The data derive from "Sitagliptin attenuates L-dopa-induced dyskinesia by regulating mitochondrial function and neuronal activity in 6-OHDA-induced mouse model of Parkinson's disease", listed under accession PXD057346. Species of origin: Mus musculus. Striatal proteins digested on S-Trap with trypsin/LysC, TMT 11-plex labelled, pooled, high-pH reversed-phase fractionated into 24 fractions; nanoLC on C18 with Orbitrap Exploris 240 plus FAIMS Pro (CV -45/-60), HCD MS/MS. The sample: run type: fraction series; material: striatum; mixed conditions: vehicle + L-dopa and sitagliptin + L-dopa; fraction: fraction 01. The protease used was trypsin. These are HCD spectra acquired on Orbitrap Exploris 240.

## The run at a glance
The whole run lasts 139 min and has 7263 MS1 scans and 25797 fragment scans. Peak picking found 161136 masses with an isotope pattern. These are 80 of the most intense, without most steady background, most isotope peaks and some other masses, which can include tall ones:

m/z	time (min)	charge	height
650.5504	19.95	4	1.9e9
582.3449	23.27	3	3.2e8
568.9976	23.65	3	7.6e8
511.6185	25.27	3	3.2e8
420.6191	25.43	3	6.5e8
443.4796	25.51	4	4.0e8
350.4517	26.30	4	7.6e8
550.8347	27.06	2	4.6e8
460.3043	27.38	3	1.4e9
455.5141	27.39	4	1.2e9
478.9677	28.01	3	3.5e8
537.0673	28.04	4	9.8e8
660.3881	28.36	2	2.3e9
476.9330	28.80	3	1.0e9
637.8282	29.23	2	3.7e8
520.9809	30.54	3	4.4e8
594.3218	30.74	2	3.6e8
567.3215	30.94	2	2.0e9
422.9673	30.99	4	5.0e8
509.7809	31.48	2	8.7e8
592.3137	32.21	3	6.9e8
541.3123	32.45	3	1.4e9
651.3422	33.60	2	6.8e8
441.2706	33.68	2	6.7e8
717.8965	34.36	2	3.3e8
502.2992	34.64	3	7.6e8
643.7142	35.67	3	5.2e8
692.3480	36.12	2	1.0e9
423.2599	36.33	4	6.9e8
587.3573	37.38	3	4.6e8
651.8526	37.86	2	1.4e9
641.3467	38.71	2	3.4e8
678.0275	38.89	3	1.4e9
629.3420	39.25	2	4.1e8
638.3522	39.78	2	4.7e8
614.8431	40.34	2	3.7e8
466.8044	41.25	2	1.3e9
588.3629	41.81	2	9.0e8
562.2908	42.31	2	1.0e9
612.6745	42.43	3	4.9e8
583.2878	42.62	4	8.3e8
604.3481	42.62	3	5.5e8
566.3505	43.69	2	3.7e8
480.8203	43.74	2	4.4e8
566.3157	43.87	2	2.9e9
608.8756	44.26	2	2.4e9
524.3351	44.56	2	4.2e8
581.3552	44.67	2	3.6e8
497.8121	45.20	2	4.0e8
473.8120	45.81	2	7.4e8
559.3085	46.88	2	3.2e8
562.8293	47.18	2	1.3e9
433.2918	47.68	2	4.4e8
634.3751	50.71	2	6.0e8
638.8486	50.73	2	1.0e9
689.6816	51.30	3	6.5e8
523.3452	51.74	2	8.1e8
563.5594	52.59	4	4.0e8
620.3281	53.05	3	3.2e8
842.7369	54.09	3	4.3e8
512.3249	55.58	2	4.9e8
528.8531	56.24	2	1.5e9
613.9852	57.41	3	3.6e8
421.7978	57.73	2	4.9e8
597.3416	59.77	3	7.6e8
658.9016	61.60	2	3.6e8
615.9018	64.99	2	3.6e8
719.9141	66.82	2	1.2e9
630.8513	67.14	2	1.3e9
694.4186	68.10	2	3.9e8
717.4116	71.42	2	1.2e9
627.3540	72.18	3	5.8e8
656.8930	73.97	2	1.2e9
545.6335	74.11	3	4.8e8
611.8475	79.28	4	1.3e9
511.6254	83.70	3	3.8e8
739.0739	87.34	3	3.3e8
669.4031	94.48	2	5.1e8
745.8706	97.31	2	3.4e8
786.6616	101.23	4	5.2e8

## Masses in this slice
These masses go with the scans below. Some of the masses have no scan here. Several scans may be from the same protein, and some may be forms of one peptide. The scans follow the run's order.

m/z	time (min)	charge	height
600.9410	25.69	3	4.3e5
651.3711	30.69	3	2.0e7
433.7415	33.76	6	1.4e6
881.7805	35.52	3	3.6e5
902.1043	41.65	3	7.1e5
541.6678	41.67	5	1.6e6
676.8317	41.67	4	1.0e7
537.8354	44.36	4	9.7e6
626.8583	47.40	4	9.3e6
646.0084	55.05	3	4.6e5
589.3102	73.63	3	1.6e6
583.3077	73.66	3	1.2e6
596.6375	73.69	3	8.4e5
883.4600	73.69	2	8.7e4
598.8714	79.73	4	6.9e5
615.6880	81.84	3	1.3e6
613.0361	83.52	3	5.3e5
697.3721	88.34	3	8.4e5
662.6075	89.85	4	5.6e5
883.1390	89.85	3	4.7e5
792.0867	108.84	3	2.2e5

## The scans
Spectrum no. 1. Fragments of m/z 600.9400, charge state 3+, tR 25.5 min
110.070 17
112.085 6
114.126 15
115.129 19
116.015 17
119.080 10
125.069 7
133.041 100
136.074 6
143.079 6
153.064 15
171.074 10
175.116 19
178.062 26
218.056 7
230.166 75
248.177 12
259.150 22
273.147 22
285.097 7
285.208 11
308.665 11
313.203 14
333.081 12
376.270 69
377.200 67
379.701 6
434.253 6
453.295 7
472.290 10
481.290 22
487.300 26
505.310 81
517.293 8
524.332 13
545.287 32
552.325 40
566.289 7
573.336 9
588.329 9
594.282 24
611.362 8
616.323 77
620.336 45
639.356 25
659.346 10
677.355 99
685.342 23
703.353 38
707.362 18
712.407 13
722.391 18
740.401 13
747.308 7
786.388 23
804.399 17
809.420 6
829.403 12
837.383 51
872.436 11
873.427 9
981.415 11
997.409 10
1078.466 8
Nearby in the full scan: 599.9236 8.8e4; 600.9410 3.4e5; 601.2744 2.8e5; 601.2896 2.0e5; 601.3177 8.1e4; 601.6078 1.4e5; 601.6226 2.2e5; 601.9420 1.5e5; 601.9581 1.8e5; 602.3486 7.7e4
Candidate: (+229.16)-M(+15.99)PAASTC(+57.02)C(+57.02)GDEK(+229.16)
Estimated probability: 99%
Protein: Protein transport protein Sec16A (Sec16a, E9QAT4)
Fragment assignments:
133.04 → immonium C(cam)
143.08 → internal AA
218.06 → internal C(+57.02)G
230.17 → tag ion
333.08 → internal C(+57.02)GD
376.27 → y1
377.20 → b1
481.29 → b3-64
487.30 → y2-18
505.31 → y2
517.29 → a3
545.29 → b3
552.33 → b4-64
588.33 → a4
616.32 → b4
620.34 → y3
639.36 → b5-64
659.35 → y4-18
677.36 → y4
685.34 → b5-18
703.35 → b5
740.40 → b6-64
786.39 → b6-18
804.40 → b6
837.38 → y5
997.41 → y6

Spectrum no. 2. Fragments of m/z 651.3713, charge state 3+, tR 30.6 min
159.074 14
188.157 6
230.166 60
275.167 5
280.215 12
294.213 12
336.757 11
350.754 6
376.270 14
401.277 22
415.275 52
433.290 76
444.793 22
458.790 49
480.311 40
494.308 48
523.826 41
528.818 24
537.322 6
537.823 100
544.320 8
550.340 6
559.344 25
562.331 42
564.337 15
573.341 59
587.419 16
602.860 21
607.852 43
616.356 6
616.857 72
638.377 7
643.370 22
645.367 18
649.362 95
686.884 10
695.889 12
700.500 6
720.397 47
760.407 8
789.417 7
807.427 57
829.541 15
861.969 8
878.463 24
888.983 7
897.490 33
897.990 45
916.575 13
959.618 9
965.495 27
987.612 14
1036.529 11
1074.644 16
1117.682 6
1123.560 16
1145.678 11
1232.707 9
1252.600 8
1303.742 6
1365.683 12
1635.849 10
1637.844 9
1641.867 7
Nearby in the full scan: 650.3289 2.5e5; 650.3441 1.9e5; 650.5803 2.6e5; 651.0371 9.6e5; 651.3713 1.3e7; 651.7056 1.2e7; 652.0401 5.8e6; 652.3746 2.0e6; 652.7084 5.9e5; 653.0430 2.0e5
Candidate: (+229.16)-K(+229.16)LESASASASEGK(+229.16)
Estimated probability: 99%
Protein: Caskin-1 (Caskin1, Q6P9K8)
Fragment assignments:
159.07 → internal SA
230.17 → tag ion
294.21 → b1(2+)
350.75 → b2(2+)
376.27 → y1
415.28 → b3(2+)
433.29 → y2
458.79 → b4(2+)
494.31 → b5(2+)
528.82 → b6-18(2+)
537.82 → b6(2+)
544.32 → y3-18
562.33 → y3
564.34 → b7-18(2+)
573.34 → b7(2+)
587.42 → b1
607.85 → b8-18(2+)
616.86 → b8(2+)
643.37 → b9-18(2+)
645.37 → precursor-18(3+)
649.36 → y4
686.88 → b10-18(2+)
695.89 → b10(2+)
700.50 → b2
720.40 → y5
760.41 → b11(2+)
789.42 → y6-18
807.43 → y6
829.54 → b3
878.46 → y7
916.58 → b4
959.62 → a5
965.50 → y8
987.61 → b5
1036.53 → y9
1074.64 → b6
1117.68 → a7
1123.56 → y10
1145.68 → b7
1232.71 → b8
1252.60 → y11
1303.74 → b9
1365.68 → y12

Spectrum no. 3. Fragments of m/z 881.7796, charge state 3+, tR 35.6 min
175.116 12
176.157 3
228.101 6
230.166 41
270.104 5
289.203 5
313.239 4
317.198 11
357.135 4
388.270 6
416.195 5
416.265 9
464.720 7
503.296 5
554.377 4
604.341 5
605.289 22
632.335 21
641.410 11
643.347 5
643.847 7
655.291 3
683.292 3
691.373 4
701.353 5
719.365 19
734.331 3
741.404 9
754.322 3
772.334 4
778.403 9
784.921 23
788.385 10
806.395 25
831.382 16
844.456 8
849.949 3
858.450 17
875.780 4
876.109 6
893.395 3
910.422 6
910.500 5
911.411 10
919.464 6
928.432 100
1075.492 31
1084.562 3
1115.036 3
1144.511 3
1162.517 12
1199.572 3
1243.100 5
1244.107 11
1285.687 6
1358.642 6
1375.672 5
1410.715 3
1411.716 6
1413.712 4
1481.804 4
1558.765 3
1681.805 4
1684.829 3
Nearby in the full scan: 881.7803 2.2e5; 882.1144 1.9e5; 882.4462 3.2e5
Candidate: (+229.16)-SVSESSPGDSPVK(+229.16)PPEGSSGAAR
Estimated probability: 99%
Protein: Caskin-1 (Caskin1, Q6P9K8)
Fragment assignments:
175.12 → y1
230.17 → tag ion
270.10 → internal PGD
289.20 → a1
317.20 → b1
357.14 → internal SPGD
388.27 → a2
416.20 → y9(2+)
416.27 → b2
464.72 → y10(2+)
503.30 → b3
554.38 → internal PVK(+229.16)
604.34 → a4
605.29 → y7
632.34 → b4
641.41 → internal SPVK(+229.16)
643.35 → y11(2+)
643.85 → y11(2+) iso1
691.37 → a5
701.35 → b5-18
719.37 → b5
734.33 → y8
741.40 → y13(2+)
778.40 → a6
784.92 → y14(2+)
788.39 → b6-18
806.40 → b6
831.38 → y9
858.45 → b13(2+)
875.78 → precursor-18(3+)
876.11 → precursor-17(3+)
910.42 → y10-18
911.41 → y10-17
919.46 → y17(2+)
928.43 → y10
1075.49 → b9
1144.51 → b10-18
1162.52 → b10
1285.69 → y11
1358.64 → b12
1481.80 → y13

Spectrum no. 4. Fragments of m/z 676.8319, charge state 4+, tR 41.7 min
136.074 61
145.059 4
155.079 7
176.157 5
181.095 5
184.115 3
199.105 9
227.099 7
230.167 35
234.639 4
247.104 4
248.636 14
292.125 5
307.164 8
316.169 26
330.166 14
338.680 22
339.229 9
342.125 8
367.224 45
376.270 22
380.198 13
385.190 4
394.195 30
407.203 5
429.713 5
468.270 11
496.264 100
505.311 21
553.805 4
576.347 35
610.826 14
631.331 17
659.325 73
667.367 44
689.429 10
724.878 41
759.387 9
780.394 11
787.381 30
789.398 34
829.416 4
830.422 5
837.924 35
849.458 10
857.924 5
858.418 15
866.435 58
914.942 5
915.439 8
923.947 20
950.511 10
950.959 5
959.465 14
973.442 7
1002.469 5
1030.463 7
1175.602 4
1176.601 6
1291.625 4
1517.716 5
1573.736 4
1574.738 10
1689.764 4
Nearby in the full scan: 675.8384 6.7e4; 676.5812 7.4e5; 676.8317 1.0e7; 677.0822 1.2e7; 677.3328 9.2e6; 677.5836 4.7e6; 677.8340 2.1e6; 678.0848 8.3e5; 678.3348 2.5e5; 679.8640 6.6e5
Candidate: (+229.16)-HEYQAN(+0.98)GPEDLNRTC(+57.02)IAEK(+229.16)
Estimated probability: 99%
Protein: Destrin (Dstn, Q9R0P5)
Fragment assignments:
136.07 → immonium Y
155.08 → internal GP
184.12 → b1(2+)
199.11 → internal PE-28
227.10 → internal PE
230.17 → tag ion
248.64 → b2(2+)
292.13 → internal YQ
330.17 → b3(2+)
339.23 → a1
342.13 → internal PED
367.22 → b1
376.27 → y1
385.19 → b4-18(2+)
394.20 → b4(2+)
429.71 → b5(2+)
468.27 → a2
496.26 → b2
505.31 → y2
553.81 → y7(2+)
576.35 → y3
610.83 → y8(2+)
631.33 → a3
659.33 → b3
667.37 → y9(2+)
689.43 → y4
724.88 → y10(2+)
759.39 → a4
780.39 → y11-18(2+)
787.38 → b4
789.40 → y11(2+)
829.42 → y12-17(2+)
830.42 → a5
837.92 → y12(2+)
849.46 → y5
857.92 → y13-17(2+)
858.42 → b5
866.44 → y13(2+)
914.94 → y14-18(2+)
915.44 → y14-17(2+)
923.95 → y14(2+)
950.51 → y6
950.96 → y15-17(2+)
959.47 → y15(2+)
973.44 → b6
1002.47 → a7
1030.46 → b7

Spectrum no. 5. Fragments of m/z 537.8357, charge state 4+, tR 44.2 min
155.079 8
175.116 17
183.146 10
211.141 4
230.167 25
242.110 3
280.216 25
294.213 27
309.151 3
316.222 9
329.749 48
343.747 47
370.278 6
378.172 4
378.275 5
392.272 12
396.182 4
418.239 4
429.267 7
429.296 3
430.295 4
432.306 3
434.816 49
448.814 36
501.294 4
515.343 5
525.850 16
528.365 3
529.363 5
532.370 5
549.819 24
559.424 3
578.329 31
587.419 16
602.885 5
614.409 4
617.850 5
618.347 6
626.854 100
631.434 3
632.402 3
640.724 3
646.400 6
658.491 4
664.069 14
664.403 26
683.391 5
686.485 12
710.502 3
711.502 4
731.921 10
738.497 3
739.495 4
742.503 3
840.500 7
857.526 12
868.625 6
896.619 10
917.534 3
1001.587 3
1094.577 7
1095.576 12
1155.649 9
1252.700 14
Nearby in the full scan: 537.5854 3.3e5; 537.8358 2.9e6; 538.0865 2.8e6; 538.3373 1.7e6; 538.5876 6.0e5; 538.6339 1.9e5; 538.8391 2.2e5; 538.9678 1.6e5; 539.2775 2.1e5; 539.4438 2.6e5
Candidate: (+229.16)-K(+229.16)VPLPGPGSPEVK(+229.16)R
Estimated probability: 99%
Protein: Caskin-1 (Caskin1, Q6P9K8)
Fragment assignments:
155.08 → internal PG
175.12 → y1
183.15 → internal PL-28
211.14 → internal PL
230.17 → tag ion
242.11 → internal PGS
294.21 → b1(2+)
309.15 → internal PGPG
316.22 → y3(2+)
343.75 → b2(2+)
392.27 → b3(2+)
396.18 → internal PGPGS
418.24 → y10(3+)
429.27 → y5(2+)
448.81 → b4(2+)
501.29 → y7(2+)
515.34 → y2-17
525.85 → b6(2+)
532.37 → y2
549.82 → y8(2+)
559.42 → a1
578.33 → y9(2+)
587.42 → b1
602.89 → b8(2+)
614.41 → y3-17
617.85 → y10-18(2+)
618.35 → y10-17(2+)
626.85 → y10(2+)
631.43 → y3
646.40 → b9(2+)
658.49 → a2
683.39 → y11(2+)
686.49 → b2
731.92 → y12(2+)
840.50 → y5-17
857.53 → y5
868.63 → a4
896.62 → b4
1001.59 → y7
1155.65 → y9
1252.70 → y10

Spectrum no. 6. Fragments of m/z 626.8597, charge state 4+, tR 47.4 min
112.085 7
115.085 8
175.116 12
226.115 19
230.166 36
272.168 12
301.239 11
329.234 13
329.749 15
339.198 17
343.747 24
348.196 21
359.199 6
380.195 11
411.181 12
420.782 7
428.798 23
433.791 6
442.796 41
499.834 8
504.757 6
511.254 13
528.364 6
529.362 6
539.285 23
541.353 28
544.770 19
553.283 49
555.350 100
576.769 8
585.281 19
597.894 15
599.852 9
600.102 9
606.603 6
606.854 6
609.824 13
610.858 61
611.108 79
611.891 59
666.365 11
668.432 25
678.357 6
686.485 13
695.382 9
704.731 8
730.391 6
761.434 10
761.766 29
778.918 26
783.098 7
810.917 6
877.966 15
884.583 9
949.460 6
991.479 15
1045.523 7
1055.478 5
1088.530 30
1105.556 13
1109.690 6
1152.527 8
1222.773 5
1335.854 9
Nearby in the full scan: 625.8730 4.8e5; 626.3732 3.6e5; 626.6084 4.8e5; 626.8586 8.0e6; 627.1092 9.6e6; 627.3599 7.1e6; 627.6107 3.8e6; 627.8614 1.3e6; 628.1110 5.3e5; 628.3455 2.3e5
Candidate: (+229.16)-VK(+229.16)PTPQLLPPTDRPM(+15.99)SPR
Estimated probability: 99%
Protein: Caskin-1 (Caskin1, Q6P9K8)
Fragment assignments:
112.09 → immonium R-17
175.12 → y1
230.17 → tag ion
272.17 → y2
301.24 → a1
329.23 → b1
339.20 → internal PQL
343.75 → b2(2+)
348.20 → y6-64(2+)
359.20 → y3
380.20 → y6(2+)
411.18 → internal PPTD
433.79 → b4-18(2+)
442.80 → b4(2+)
539.29 → y5-64
553.28 → y10-64(2+)
555.35 → b6(2+)
576.77 → y10-17(2+)
585.28 → y10(2+)
610.86 → precursor-64(4+)
611.11 → precursor-64(4+) iso1
611.89 → b7(2+)
668.43 → b8(2+)
686.49 → b2
695.38 → y6-64
778.92 → y14-64(2+)
810.92 → y14(2+)
884.58 → b4
1055.48 → y9-17
1105.56 → y10-64
1109.69 → b6
1152.53 → y10-17
1222.77 → b7
1335.85 → b8

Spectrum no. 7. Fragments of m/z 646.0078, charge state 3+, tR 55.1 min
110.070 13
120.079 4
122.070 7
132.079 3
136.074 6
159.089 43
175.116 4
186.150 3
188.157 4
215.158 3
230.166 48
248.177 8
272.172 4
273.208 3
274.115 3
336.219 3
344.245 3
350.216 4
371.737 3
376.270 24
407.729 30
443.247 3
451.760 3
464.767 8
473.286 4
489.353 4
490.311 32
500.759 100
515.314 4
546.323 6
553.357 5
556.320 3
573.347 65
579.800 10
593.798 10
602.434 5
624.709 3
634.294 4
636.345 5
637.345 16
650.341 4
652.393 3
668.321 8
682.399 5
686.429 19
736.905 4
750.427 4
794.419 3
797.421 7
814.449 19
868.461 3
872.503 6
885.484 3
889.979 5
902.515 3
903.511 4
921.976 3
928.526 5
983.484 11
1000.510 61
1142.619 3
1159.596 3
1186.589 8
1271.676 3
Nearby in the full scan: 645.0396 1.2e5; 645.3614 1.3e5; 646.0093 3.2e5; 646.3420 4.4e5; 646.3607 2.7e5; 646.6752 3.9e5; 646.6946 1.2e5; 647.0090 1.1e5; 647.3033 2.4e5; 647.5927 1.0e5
Candidate: (+229.16)-RAIEDADWIM(+15.99)NK(+229.16)
Estimated probability: 99%
Protein: LYR motif-containing protein 9 (Lyrm9, Q3UN90)
Fragment assignments:
159.09 → immonium W
230.17 → tag ion
350.22 → b4(2+)
376.27 → y1
407.73 → b5(2+)
443.25 → b6(2+)
473.29 → y2-17
490.31 → y2
500.76 → b7(2+)
553.36 → b3-17
573.35 → y3-64
593.80 → b8(2+)
637.35 → y3
650.34 → b9(2+)
682.40 → b4-17
686.43 → y4-64
750.43 → y4
797.42 → b5-17
814.45 → b5
868.46 → b6-17
872.50 → y5-64
885.48 → b6
983.48 → b7-17
1000.51 → b7
1186.59 → b8

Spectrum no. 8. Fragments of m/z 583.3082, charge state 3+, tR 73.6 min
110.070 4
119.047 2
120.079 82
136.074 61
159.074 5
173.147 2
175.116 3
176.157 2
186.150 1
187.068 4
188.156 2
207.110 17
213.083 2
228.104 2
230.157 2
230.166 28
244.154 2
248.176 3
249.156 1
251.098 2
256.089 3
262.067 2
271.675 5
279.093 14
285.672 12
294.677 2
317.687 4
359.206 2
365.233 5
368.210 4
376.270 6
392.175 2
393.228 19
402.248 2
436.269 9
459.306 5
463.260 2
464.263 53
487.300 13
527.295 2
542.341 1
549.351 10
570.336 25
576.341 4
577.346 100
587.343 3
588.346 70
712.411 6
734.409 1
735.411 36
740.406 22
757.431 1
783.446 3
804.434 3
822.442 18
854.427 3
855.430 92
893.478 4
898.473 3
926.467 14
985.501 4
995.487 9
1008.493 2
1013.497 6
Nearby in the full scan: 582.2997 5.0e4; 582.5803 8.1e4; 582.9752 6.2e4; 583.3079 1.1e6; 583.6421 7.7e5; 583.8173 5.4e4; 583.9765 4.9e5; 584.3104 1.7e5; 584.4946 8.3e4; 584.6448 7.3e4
Candidate: (+229.16)-YALYDASFET(-18.01)K(+229.16)
Estimated probability: 90%
Protein: Destrin (Dstn, Q9R0P5)
Fragment assignments:
120.08 → immonium F
136.07 → immonium Y
159.07 → internal AS
187.07 → internal DA
213.08 → internal ET(-18.01)
230.16 → y2(2+)
230.17 → tag ion
251.10 → internal YD-28
279.09 → internal YD
285.67 → y3-18(2+)
294.68 → y3(2+)
359.21 → y4-18(2+)
365.23 → a1
368.21 → y4(2+)
376.27 → y1
392.18 → internal LYD
393.23 → b1
436.27 → a2
459.31 → y2
464.26 → b2
549.35 → a3
570.34 → y3-18
577.35 → b3
588.35 → y3
712.41 → a4
735.41 → y4
740.41 → b4
804.43 → y5-18
822.44 → y5
855.43 → b5
893.48 → y6
898.47 → a6
926.47 → b6
985.50 → a7
995.49 → b7-18
1013.50 → b7

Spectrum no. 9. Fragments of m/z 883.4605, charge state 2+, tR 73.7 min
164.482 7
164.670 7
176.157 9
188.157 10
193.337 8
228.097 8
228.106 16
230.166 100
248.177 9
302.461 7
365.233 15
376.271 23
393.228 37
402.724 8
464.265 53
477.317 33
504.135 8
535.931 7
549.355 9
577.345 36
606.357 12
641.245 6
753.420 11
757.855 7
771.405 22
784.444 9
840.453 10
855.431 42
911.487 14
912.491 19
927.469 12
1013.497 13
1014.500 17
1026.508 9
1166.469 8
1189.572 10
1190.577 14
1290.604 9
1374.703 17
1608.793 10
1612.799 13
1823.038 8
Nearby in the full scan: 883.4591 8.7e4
Compared with scan 8, this peptide measures about 18.00 Da heavier. Recurring here: scan 8's b1, b2, b3, b5, b7 and y1. Moved by the same mass: scan 8's y2 to 477.32, y3 to 606.36, y4 to 753.42, y5 to 840.45, y6 to 911.49.
Candidate: (+229.16)-YALYDASFETK(+229.16)
Estimated probability: 99%
Protein: Destrin (Dstn, Q9R0P5)
Fragment assignments:
230.17 → tag ion
365.23 → a1
376.27 → y1
393.23 → b1
464.27 → b2
477.32 → y2
549.36 → a3
577.35 → b3
606.36 → y3
753.42 → y4
840.45 → y5
855.43 → b5
911.49 → y6
1013.50 → b7
1026.51 → y7
1189.57 → y8
1190.58 → y8 iso1

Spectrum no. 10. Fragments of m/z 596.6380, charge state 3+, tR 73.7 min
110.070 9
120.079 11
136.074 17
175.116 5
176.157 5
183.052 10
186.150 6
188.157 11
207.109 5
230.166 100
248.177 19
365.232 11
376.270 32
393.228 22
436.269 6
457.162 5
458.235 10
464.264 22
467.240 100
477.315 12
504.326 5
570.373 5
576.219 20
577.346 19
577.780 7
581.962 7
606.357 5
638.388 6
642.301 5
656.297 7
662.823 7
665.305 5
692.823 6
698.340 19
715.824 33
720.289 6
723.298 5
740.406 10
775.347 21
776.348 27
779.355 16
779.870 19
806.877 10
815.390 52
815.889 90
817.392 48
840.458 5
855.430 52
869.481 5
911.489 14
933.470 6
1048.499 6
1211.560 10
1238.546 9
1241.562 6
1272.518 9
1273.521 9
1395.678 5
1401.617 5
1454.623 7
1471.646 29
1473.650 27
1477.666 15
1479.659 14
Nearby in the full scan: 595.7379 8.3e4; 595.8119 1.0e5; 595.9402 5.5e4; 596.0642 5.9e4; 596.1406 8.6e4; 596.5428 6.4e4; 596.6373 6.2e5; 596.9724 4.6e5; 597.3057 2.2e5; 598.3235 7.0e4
Candidate: no confident match

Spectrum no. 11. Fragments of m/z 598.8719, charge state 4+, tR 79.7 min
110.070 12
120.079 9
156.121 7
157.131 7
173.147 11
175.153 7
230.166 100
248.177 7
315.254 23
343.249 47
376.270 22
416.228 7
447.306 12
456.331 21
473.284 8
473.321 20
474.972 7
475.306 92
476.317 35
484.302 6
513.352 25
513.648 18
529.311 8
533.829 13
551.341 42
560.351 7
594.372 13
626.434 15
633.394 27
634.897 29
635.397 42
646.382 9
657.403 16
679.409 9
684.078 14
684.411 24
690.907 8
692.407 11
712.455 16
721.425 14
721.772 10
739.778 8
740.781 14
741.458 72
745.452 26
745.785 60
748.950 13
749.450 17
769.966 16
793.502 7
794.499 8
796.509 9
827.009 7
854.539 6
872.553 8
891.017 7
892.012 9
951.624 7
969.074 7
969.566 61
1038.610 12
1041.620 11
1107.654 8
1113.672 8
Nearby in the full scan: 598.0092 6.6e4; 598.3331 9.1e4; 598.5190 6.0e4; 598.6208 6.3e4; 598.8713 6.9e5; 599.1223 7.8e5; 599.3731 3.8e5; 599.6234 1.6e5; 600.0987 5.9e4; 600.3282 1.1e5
Candidate: (+229.16)-IIGIDIN(+0.98)K(+229.16)DK(+229.16)FAK(+229.16)
Estimated probability: 99%
Protein: Alcohol dehydrogenase class-3 (Adh5, P28474)
Fragment assignments:
120.08 → immonium F
230.17 → tag ion
315.25 → a1
343.25 → b1
376.27 → y1
447.31 → y2
456.33 → b2
473.28 → internal N(+0.98)K(+229.16)
475.31 → y6(3+)
476.32 → y4(2+)
513.35 → b3
513.65 → y7(3+)
533.83 → y5(2+)
551.34 → y8(3+)
594.37 → y3
626.43 → b4
646.38 → y11(3+)
684.08 → y12(3+)
684.41 → y12(3+) iso1
712.46 → y6(2+)
721.43 → b9(2+)
741.46 → b5
769.97 → y7(2+)
854.54 → b6
951.62 → y4
969.07 → y11(2+)
969.57 → b7

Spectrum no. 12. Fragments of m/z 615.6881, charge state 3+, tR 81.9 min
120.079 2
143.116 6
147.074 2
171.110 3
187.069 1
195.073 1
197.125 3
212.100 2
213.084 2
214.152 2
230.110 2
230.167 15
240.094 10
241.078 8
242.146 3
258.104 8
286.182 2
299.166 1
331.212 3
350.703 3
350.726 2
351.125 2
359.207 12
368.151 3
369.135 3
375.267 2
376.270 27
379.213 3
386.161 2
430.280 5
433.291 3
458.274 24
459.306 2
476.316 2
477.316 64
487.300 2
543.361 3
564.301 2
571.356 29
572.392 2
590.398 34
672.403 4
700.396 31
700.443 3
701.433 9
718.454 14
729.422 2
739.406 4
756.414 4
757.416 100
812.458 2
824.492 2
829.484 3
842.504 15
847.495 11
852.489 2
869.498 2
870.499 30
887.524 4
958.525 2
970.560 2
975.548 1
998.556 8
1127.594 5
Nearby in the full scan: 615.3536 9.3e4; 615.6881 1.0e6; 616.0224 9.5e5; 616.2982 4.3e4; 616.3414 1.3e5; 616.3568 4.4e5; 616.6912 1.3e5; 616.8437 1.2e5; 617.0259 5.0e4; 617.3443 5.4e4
Candidate: (+229.16)-EVLEGLQEQLTK(+229.16)
Estimated probability: 99%
Protein: MKIAA4127 protein (Bltp3a, Q570Z6)
Fragment assignments:
143.12 → internal GL-28
171.11 → internal GL
187.07 → internal EG
214.15 → internal LQ-28
230.11 → internal QE-28
230.17 → tag ion
240.09 → internal QE-18
242.15 → internal LQ
258.10 → internal QE
299.17 → internal GLQ
331.21 → a1
350.73 → y4-18(2+)
359.21 → b1
368.15 → internal QEQ-18
376.27 → y1
386.16 → internal QEQ
430.28 → a2
458.27 → b2
459.31 → y2-18
477.32 → y2
543.36 → a3
571.36 → b3
572.39 → y3-18
590.40 → y3
672.40 → a4
700.40 → b4
700.44 → y4-18
701.43 → y4-17
718.45 → y4
729.42 → a5
739.41 → b5-18
757.42 → b5
829.48 → y5-18
842.50 → a6
847.50 → y5
852.49 → b6-18
870.50 → b6
958.53 → y6-17
970.56 → a7
975.55 → y6
998.56 → b7
1127.59 → b8

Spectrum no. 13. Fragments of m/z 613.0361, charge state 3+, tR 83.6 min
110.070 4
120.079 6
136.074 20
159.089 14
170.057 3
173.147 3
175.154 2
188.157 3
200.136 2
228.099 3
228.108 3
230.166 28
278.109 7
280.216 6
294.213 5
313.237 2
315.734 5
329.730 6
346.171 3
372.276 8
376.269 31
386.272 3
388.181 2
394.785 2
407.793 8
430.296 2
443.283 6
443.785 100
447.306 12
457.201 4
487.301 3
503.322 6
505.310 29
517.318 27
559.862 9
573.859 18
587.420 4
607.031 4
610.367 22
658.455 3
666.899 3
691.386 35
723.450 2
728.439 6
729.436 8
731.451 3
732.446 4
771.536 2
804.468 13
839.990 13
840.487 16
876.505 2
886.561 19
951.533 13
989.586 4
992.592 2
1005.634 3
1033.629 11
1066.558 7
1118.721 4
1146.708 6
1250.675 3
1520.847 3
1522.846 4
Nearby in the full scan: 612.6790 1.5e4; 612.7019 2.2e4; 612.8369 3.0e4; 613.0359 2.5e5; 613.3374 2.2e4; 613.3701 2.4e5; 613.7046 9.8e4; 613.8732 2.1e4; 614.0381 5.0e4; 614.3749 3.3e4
Candidate: (+229.16)-K(+229.16)ALDFLWEK(+229.16)
Estimated probability: 99%
Protein: ER degradation-enhancing alpha-mannosidase-like protein 3 (Edem3, Q2HXL6)
Fragment assignments:
120.08 → immonium F
159.09 → immonium W
230.17 → tag ion
294.21 → b1(2+)
329.73 → b2(2+)
376.27 → y1
386.27 → b3(2+)
443.79 → b4(2+)
487.30 → y2-18
505.31 → y2
517.32 → b5(2+)
573.86 → b6(2+)
587.42 → b1
607.03 → precursor-18(3+)
658.46 → b2
666.90 → b7(2+)
691.39 → y3
771.54 → b3
804.47 → y4
886.56 → b4
951.53 → y5
1005.63 → a5
1033.63 → b5
1066.56 → y6
1118.72 → a6
1146.71 → b6
1250.68 → y8

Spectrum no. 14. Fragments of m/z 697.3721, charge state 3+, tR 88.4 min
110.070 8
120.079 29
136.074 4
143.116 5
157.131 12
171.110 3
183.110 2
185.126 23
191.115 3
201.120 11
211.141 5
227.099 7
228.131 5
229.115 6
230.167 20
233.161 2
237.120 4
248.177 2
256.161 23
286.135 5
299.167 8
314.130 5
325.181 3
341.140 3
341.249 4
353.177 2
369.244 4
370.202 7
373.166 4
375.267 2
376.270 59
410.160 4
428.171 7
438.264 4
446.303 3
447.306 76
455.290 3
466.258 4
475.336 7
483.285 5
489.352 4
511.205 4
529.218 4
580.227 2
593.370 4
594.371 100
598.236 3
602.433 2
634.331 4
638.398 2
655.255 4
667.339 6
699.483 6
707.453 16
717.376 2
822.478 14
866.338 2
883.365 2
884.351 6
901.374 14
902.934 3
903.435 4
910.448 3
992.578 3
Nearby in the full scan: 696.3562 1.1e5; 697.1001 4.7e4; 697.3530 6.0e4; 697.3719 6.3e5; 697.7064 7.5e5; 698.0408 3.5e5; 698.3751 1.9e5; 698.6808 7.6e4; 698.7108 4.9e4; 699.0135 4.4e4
Candidate: LAALNPESNTSGLDIFAK(+229.16)
Estimated probability: 99%
Protein: Chloride intracellular channel protein 1 (Clic1, Q9Z1Q5)
Fragment assignments:
120.08 → immonium F
143.12 → internal GL-28
157.13 → a2
171.11 → internal GL
185.13 → b2
201.12 → internal LD-28
227.10 → internal PE
228.13 → internal LN
229.12 → internal LD
230.17 → tag ion
256.16 → b3
286.14 → internal GLD
299.17 → internal ALN
314.13 → internal PES
325.18 → internal LNP
341.14 → internal NPE
341.25 → a4
369.24 → b4
370.20 → internal AALN
373.17 → internal SGLD
376.27 → y1
428.17 → internal NPES
447.31 → y2
455.29 → a5
466.26 → b5-17
483.29 → b5
529.22 → internal PESNT
594.37 → y3
707.45 → y4
822.48 → y5
910.45 → b9
992.58 → y7

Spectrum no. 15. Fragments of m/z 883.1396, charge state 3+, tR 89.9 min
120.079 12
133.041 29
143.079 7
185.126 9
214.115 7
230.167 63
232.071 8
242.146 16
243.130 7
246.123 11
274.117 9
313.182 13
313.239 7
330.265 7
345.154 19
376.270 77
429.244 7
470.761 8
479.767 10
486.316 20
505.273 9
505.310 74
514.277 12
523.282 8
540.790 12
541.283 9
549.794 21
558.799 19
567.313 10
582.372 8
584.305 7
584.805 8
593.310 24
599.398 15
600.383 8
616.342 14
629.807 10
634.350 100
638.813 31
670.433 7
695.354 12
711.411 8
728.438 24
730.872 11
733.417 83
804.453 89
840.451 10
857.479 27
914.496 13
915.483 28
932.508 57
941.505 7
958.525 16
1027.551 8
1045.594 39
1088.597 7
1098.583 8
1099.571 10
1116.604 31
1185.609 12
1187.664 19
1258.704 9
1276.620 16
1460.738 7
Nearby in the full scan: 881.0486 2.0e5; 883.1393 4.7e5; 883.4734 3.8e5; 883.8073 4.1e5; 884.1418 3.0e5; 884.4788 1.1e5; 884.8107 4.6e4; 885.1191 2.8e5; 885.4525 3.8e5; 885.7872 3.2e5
Candidate: QK(+229.16)LEETSAC(+57.02)LAAALQAVEEK(+229.16)
Estimated probability: 95%
Protein: Caskin-1 (Caskin1, Q6P9K8)
Fragment assignments:
133.04 → immonium C(cam)
143.08 → internal AA
185.13 → internal LA
214.12 → internal AAA
230.17 → tag ion
232.07 → internal AC(+57.02)
242.15 → internal LQ
243.13 → internal LE
246.12 → internal C(+57.02)L-28
274.12 → internal C(+57.02)L
313.18 → internal ALQ
345.15 → internal AC(+57.02)L
376.27 → y1
429.24 → b5(2+)
470.76 → b6-18(2+)
479.77 → b6(2+)
486.32 → b2
505.31 → y2
514.28 → b7-18(2+)
523.28 → b7(2+)
549.79 → b8-18(2+)
558.80 → b8(2+)
582.37 → b3-17
599.40 → b3
600.38 → internal K(+229.16)LE
616.34 → y3-18
629.81 → b9-18(2+)
634.35 → y3
638.81 → b9(2+)
695.35 → b10(2+)
711.41 → b4-17
728.44 → b4
730.87 → b11(2+)
733.42 → y4
804.45 → y5
840.45 → b5-17
857.48 → b5
914.50 → y6-18
915.48 → y6-17
932.51 → y6
941.51 → b6-17
958.53 → b6
1027.55 → b7-18
1045.59 → y7
1098.58 → b8-18
1099.57 → b8-17
1187.66 → y9
1258.70 → y10
1276.62 → b9
1460.74 → b11

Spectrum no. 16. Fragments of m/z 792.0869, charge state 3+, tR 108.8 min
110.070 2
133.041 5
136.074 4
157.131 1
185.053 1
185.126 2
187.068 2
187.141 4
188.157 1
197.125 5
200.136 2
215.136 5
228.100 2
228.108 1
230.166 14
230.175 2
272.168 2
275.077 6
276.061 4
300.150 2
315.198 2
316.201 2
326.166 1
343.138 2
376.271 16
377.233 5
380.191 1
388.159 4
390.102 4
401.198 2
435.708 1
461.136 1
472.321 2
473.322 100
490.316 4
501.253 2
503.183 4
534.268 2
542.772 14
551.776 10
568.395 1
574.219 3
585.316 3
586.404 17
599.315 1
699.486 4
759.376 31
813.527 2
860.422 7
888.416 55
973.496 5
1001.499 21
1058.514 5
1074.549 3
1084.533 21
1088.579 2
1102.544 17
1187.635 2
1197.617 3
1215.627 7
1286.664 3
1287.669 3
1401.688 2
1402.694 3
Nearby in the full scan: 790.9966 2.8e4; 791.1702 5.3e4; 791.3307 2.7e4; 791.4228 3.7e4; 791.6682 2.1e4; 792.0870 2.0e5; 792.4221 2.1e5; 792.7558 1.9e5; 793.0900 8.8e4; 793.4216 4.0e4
Candidate: (+229.16)-FLDGN(-17.03)ELTLADC(+57.02)NLLPK(+229.16)
Estimated probability: 70%
Protein: Chloride intracellular channel protein 1 (Clic1, Q9Z1Q5), if the peptide is right
Fragment assignments:
133.04 → immonium C(cam)
157.13 → internal LA-28
185.13 → internal LA
187.07 → internal AD
187.14 → internal LT-28
197.13 → internal LT-18
215.14 → internal LT
230.17 → tag ion
275.08 → internal C(+57.02)N
276.06 → internal DC(+57.02)
300.15 → internal LAD
376.27 → y1
377.23 → b1
388.16 → internal C(+57.02)NL
390.10 → internal DC(+57.02)N
401.20 → internal TLAD
461.14 → internal ADC(+57.02)N
473.32 → y2
490.32 → b2
503.18 → internal DC(+57.02)NL
568.40 → y3-18
586.40 → y3
699.49 → y4
759.38 → b5
813.53 → y5
860.42 → a6
888.42 → b6
1001.50 → b7
1074.55 → a8
1084.53 → b8-18
1088.58 → y7
1102.54 → b8
1187.64 → a9
1197.62 → b9-18
1215.63 → b9
1286.66 → b10
1287.67 → b10 iso1
1401.69 → b11
1402.69 → b11 iso1

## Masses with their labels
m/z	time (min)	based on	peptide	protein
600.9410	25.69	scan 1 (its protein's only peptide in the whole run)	(+229.16)-M(+15.99)PAASTC(+57.02)C(+57.02)GDEK(+229.16)	Sec16a (rests on one peptide)
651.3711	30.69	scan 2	(+229.16)-K(+229.16)LESASASASEGK(+229.16)	Caskin1
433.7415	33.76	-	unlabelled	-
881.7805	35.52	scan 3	(+229.16)-SVSESSPGDSPVK(+229.16)PPEGSSGAAR	Caskin1
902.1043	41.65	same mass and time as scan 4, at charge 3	(+229.16)-HEYQAN(+0.98)GPEDLNRTC(+57.02)IAEK(+229.16)	Dstn
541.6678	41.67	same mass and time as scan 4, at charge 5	(+229.16)-HEYQAN(+0.98)GPEDLNRTC(+57.02)IAEK(+229.16)	Dstn
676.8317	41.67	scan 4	(+229.16)-HEYQAN(+0.98)GPEDLNRTC(+57.02)IAEK(+229.16)	Dstn
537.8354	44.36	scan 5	(+229.16)-K(+229.16)VPLPGPGSPEVK(+229.16)R	Caskin1
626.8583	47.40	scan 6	(+229.16)-VK(+229.16)PTPQLLPPTDRPM(+15.99)SPR	Caskin1
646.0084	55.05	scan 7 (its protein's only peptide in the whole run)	(+229.16)-RAIEDADWIM(+15.99)NK(+229.16)	Lyrm9 (rests on one peptide)
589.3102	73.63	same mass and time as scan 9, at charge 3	(+229.16)-YALYDASFETK(+229.16)	Dstn
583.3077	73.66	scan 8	(+229.16)-YALYDASFET(-18.01)K(+229.16)	Dstn
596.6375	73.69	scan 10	unlabelled	-
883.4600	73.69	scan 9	(+229.16)-YALYDASFETK(+229.16)	Dstn
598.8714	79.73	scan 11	(+229.16)-IIGIDIN(+0.98)K(+229.16)DK(+229.16)FAK(+229.16)	Adh5
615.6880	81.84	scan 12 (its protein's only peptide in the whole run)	(+229.16)-EVLEGLQEQLTK(+229.16)	Bltp3a (rests on one peptide)
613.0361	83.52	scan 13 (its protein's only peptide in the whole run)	(+229.16)-K(+229.16)ALDFLWEK(+229.16)	Edem3 (rests on one peptide)
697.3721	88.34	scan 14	LAALNPESNTSGLDIFAK(+229.16)	Clic1
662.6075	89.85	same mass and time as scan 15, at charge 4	QK(+229.16)LEETSAC(+57.02)LAAALQAVEEK(+229.16)	Caskin1
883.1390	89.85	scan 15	QK(+229.16)LEETSAC(+57.02)LAAALQAVEEK(+229.16)	Caskin1
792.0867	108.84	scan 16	(+229.16)-FLDGN(-17.03)ELTLADC(+57.02)NLLPK(+229.16) (uncertain)	Clic1, if the peptide is right

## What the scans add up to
- Scans 2, 3, 5, 6 and 15: 5 peptides of Caskin-1 (Caskin1, Q6P9K8). These scans cover residues 423-445, 464-476, 806-823, 1251-1264 and 1370-1389 of its 1431 residues.
- Scans 4, 8 and 9: 2 peptides of Destrin (Dstn, Q9R0P5). These scans cover residues 82-92 and 133-151 of its 165 residues.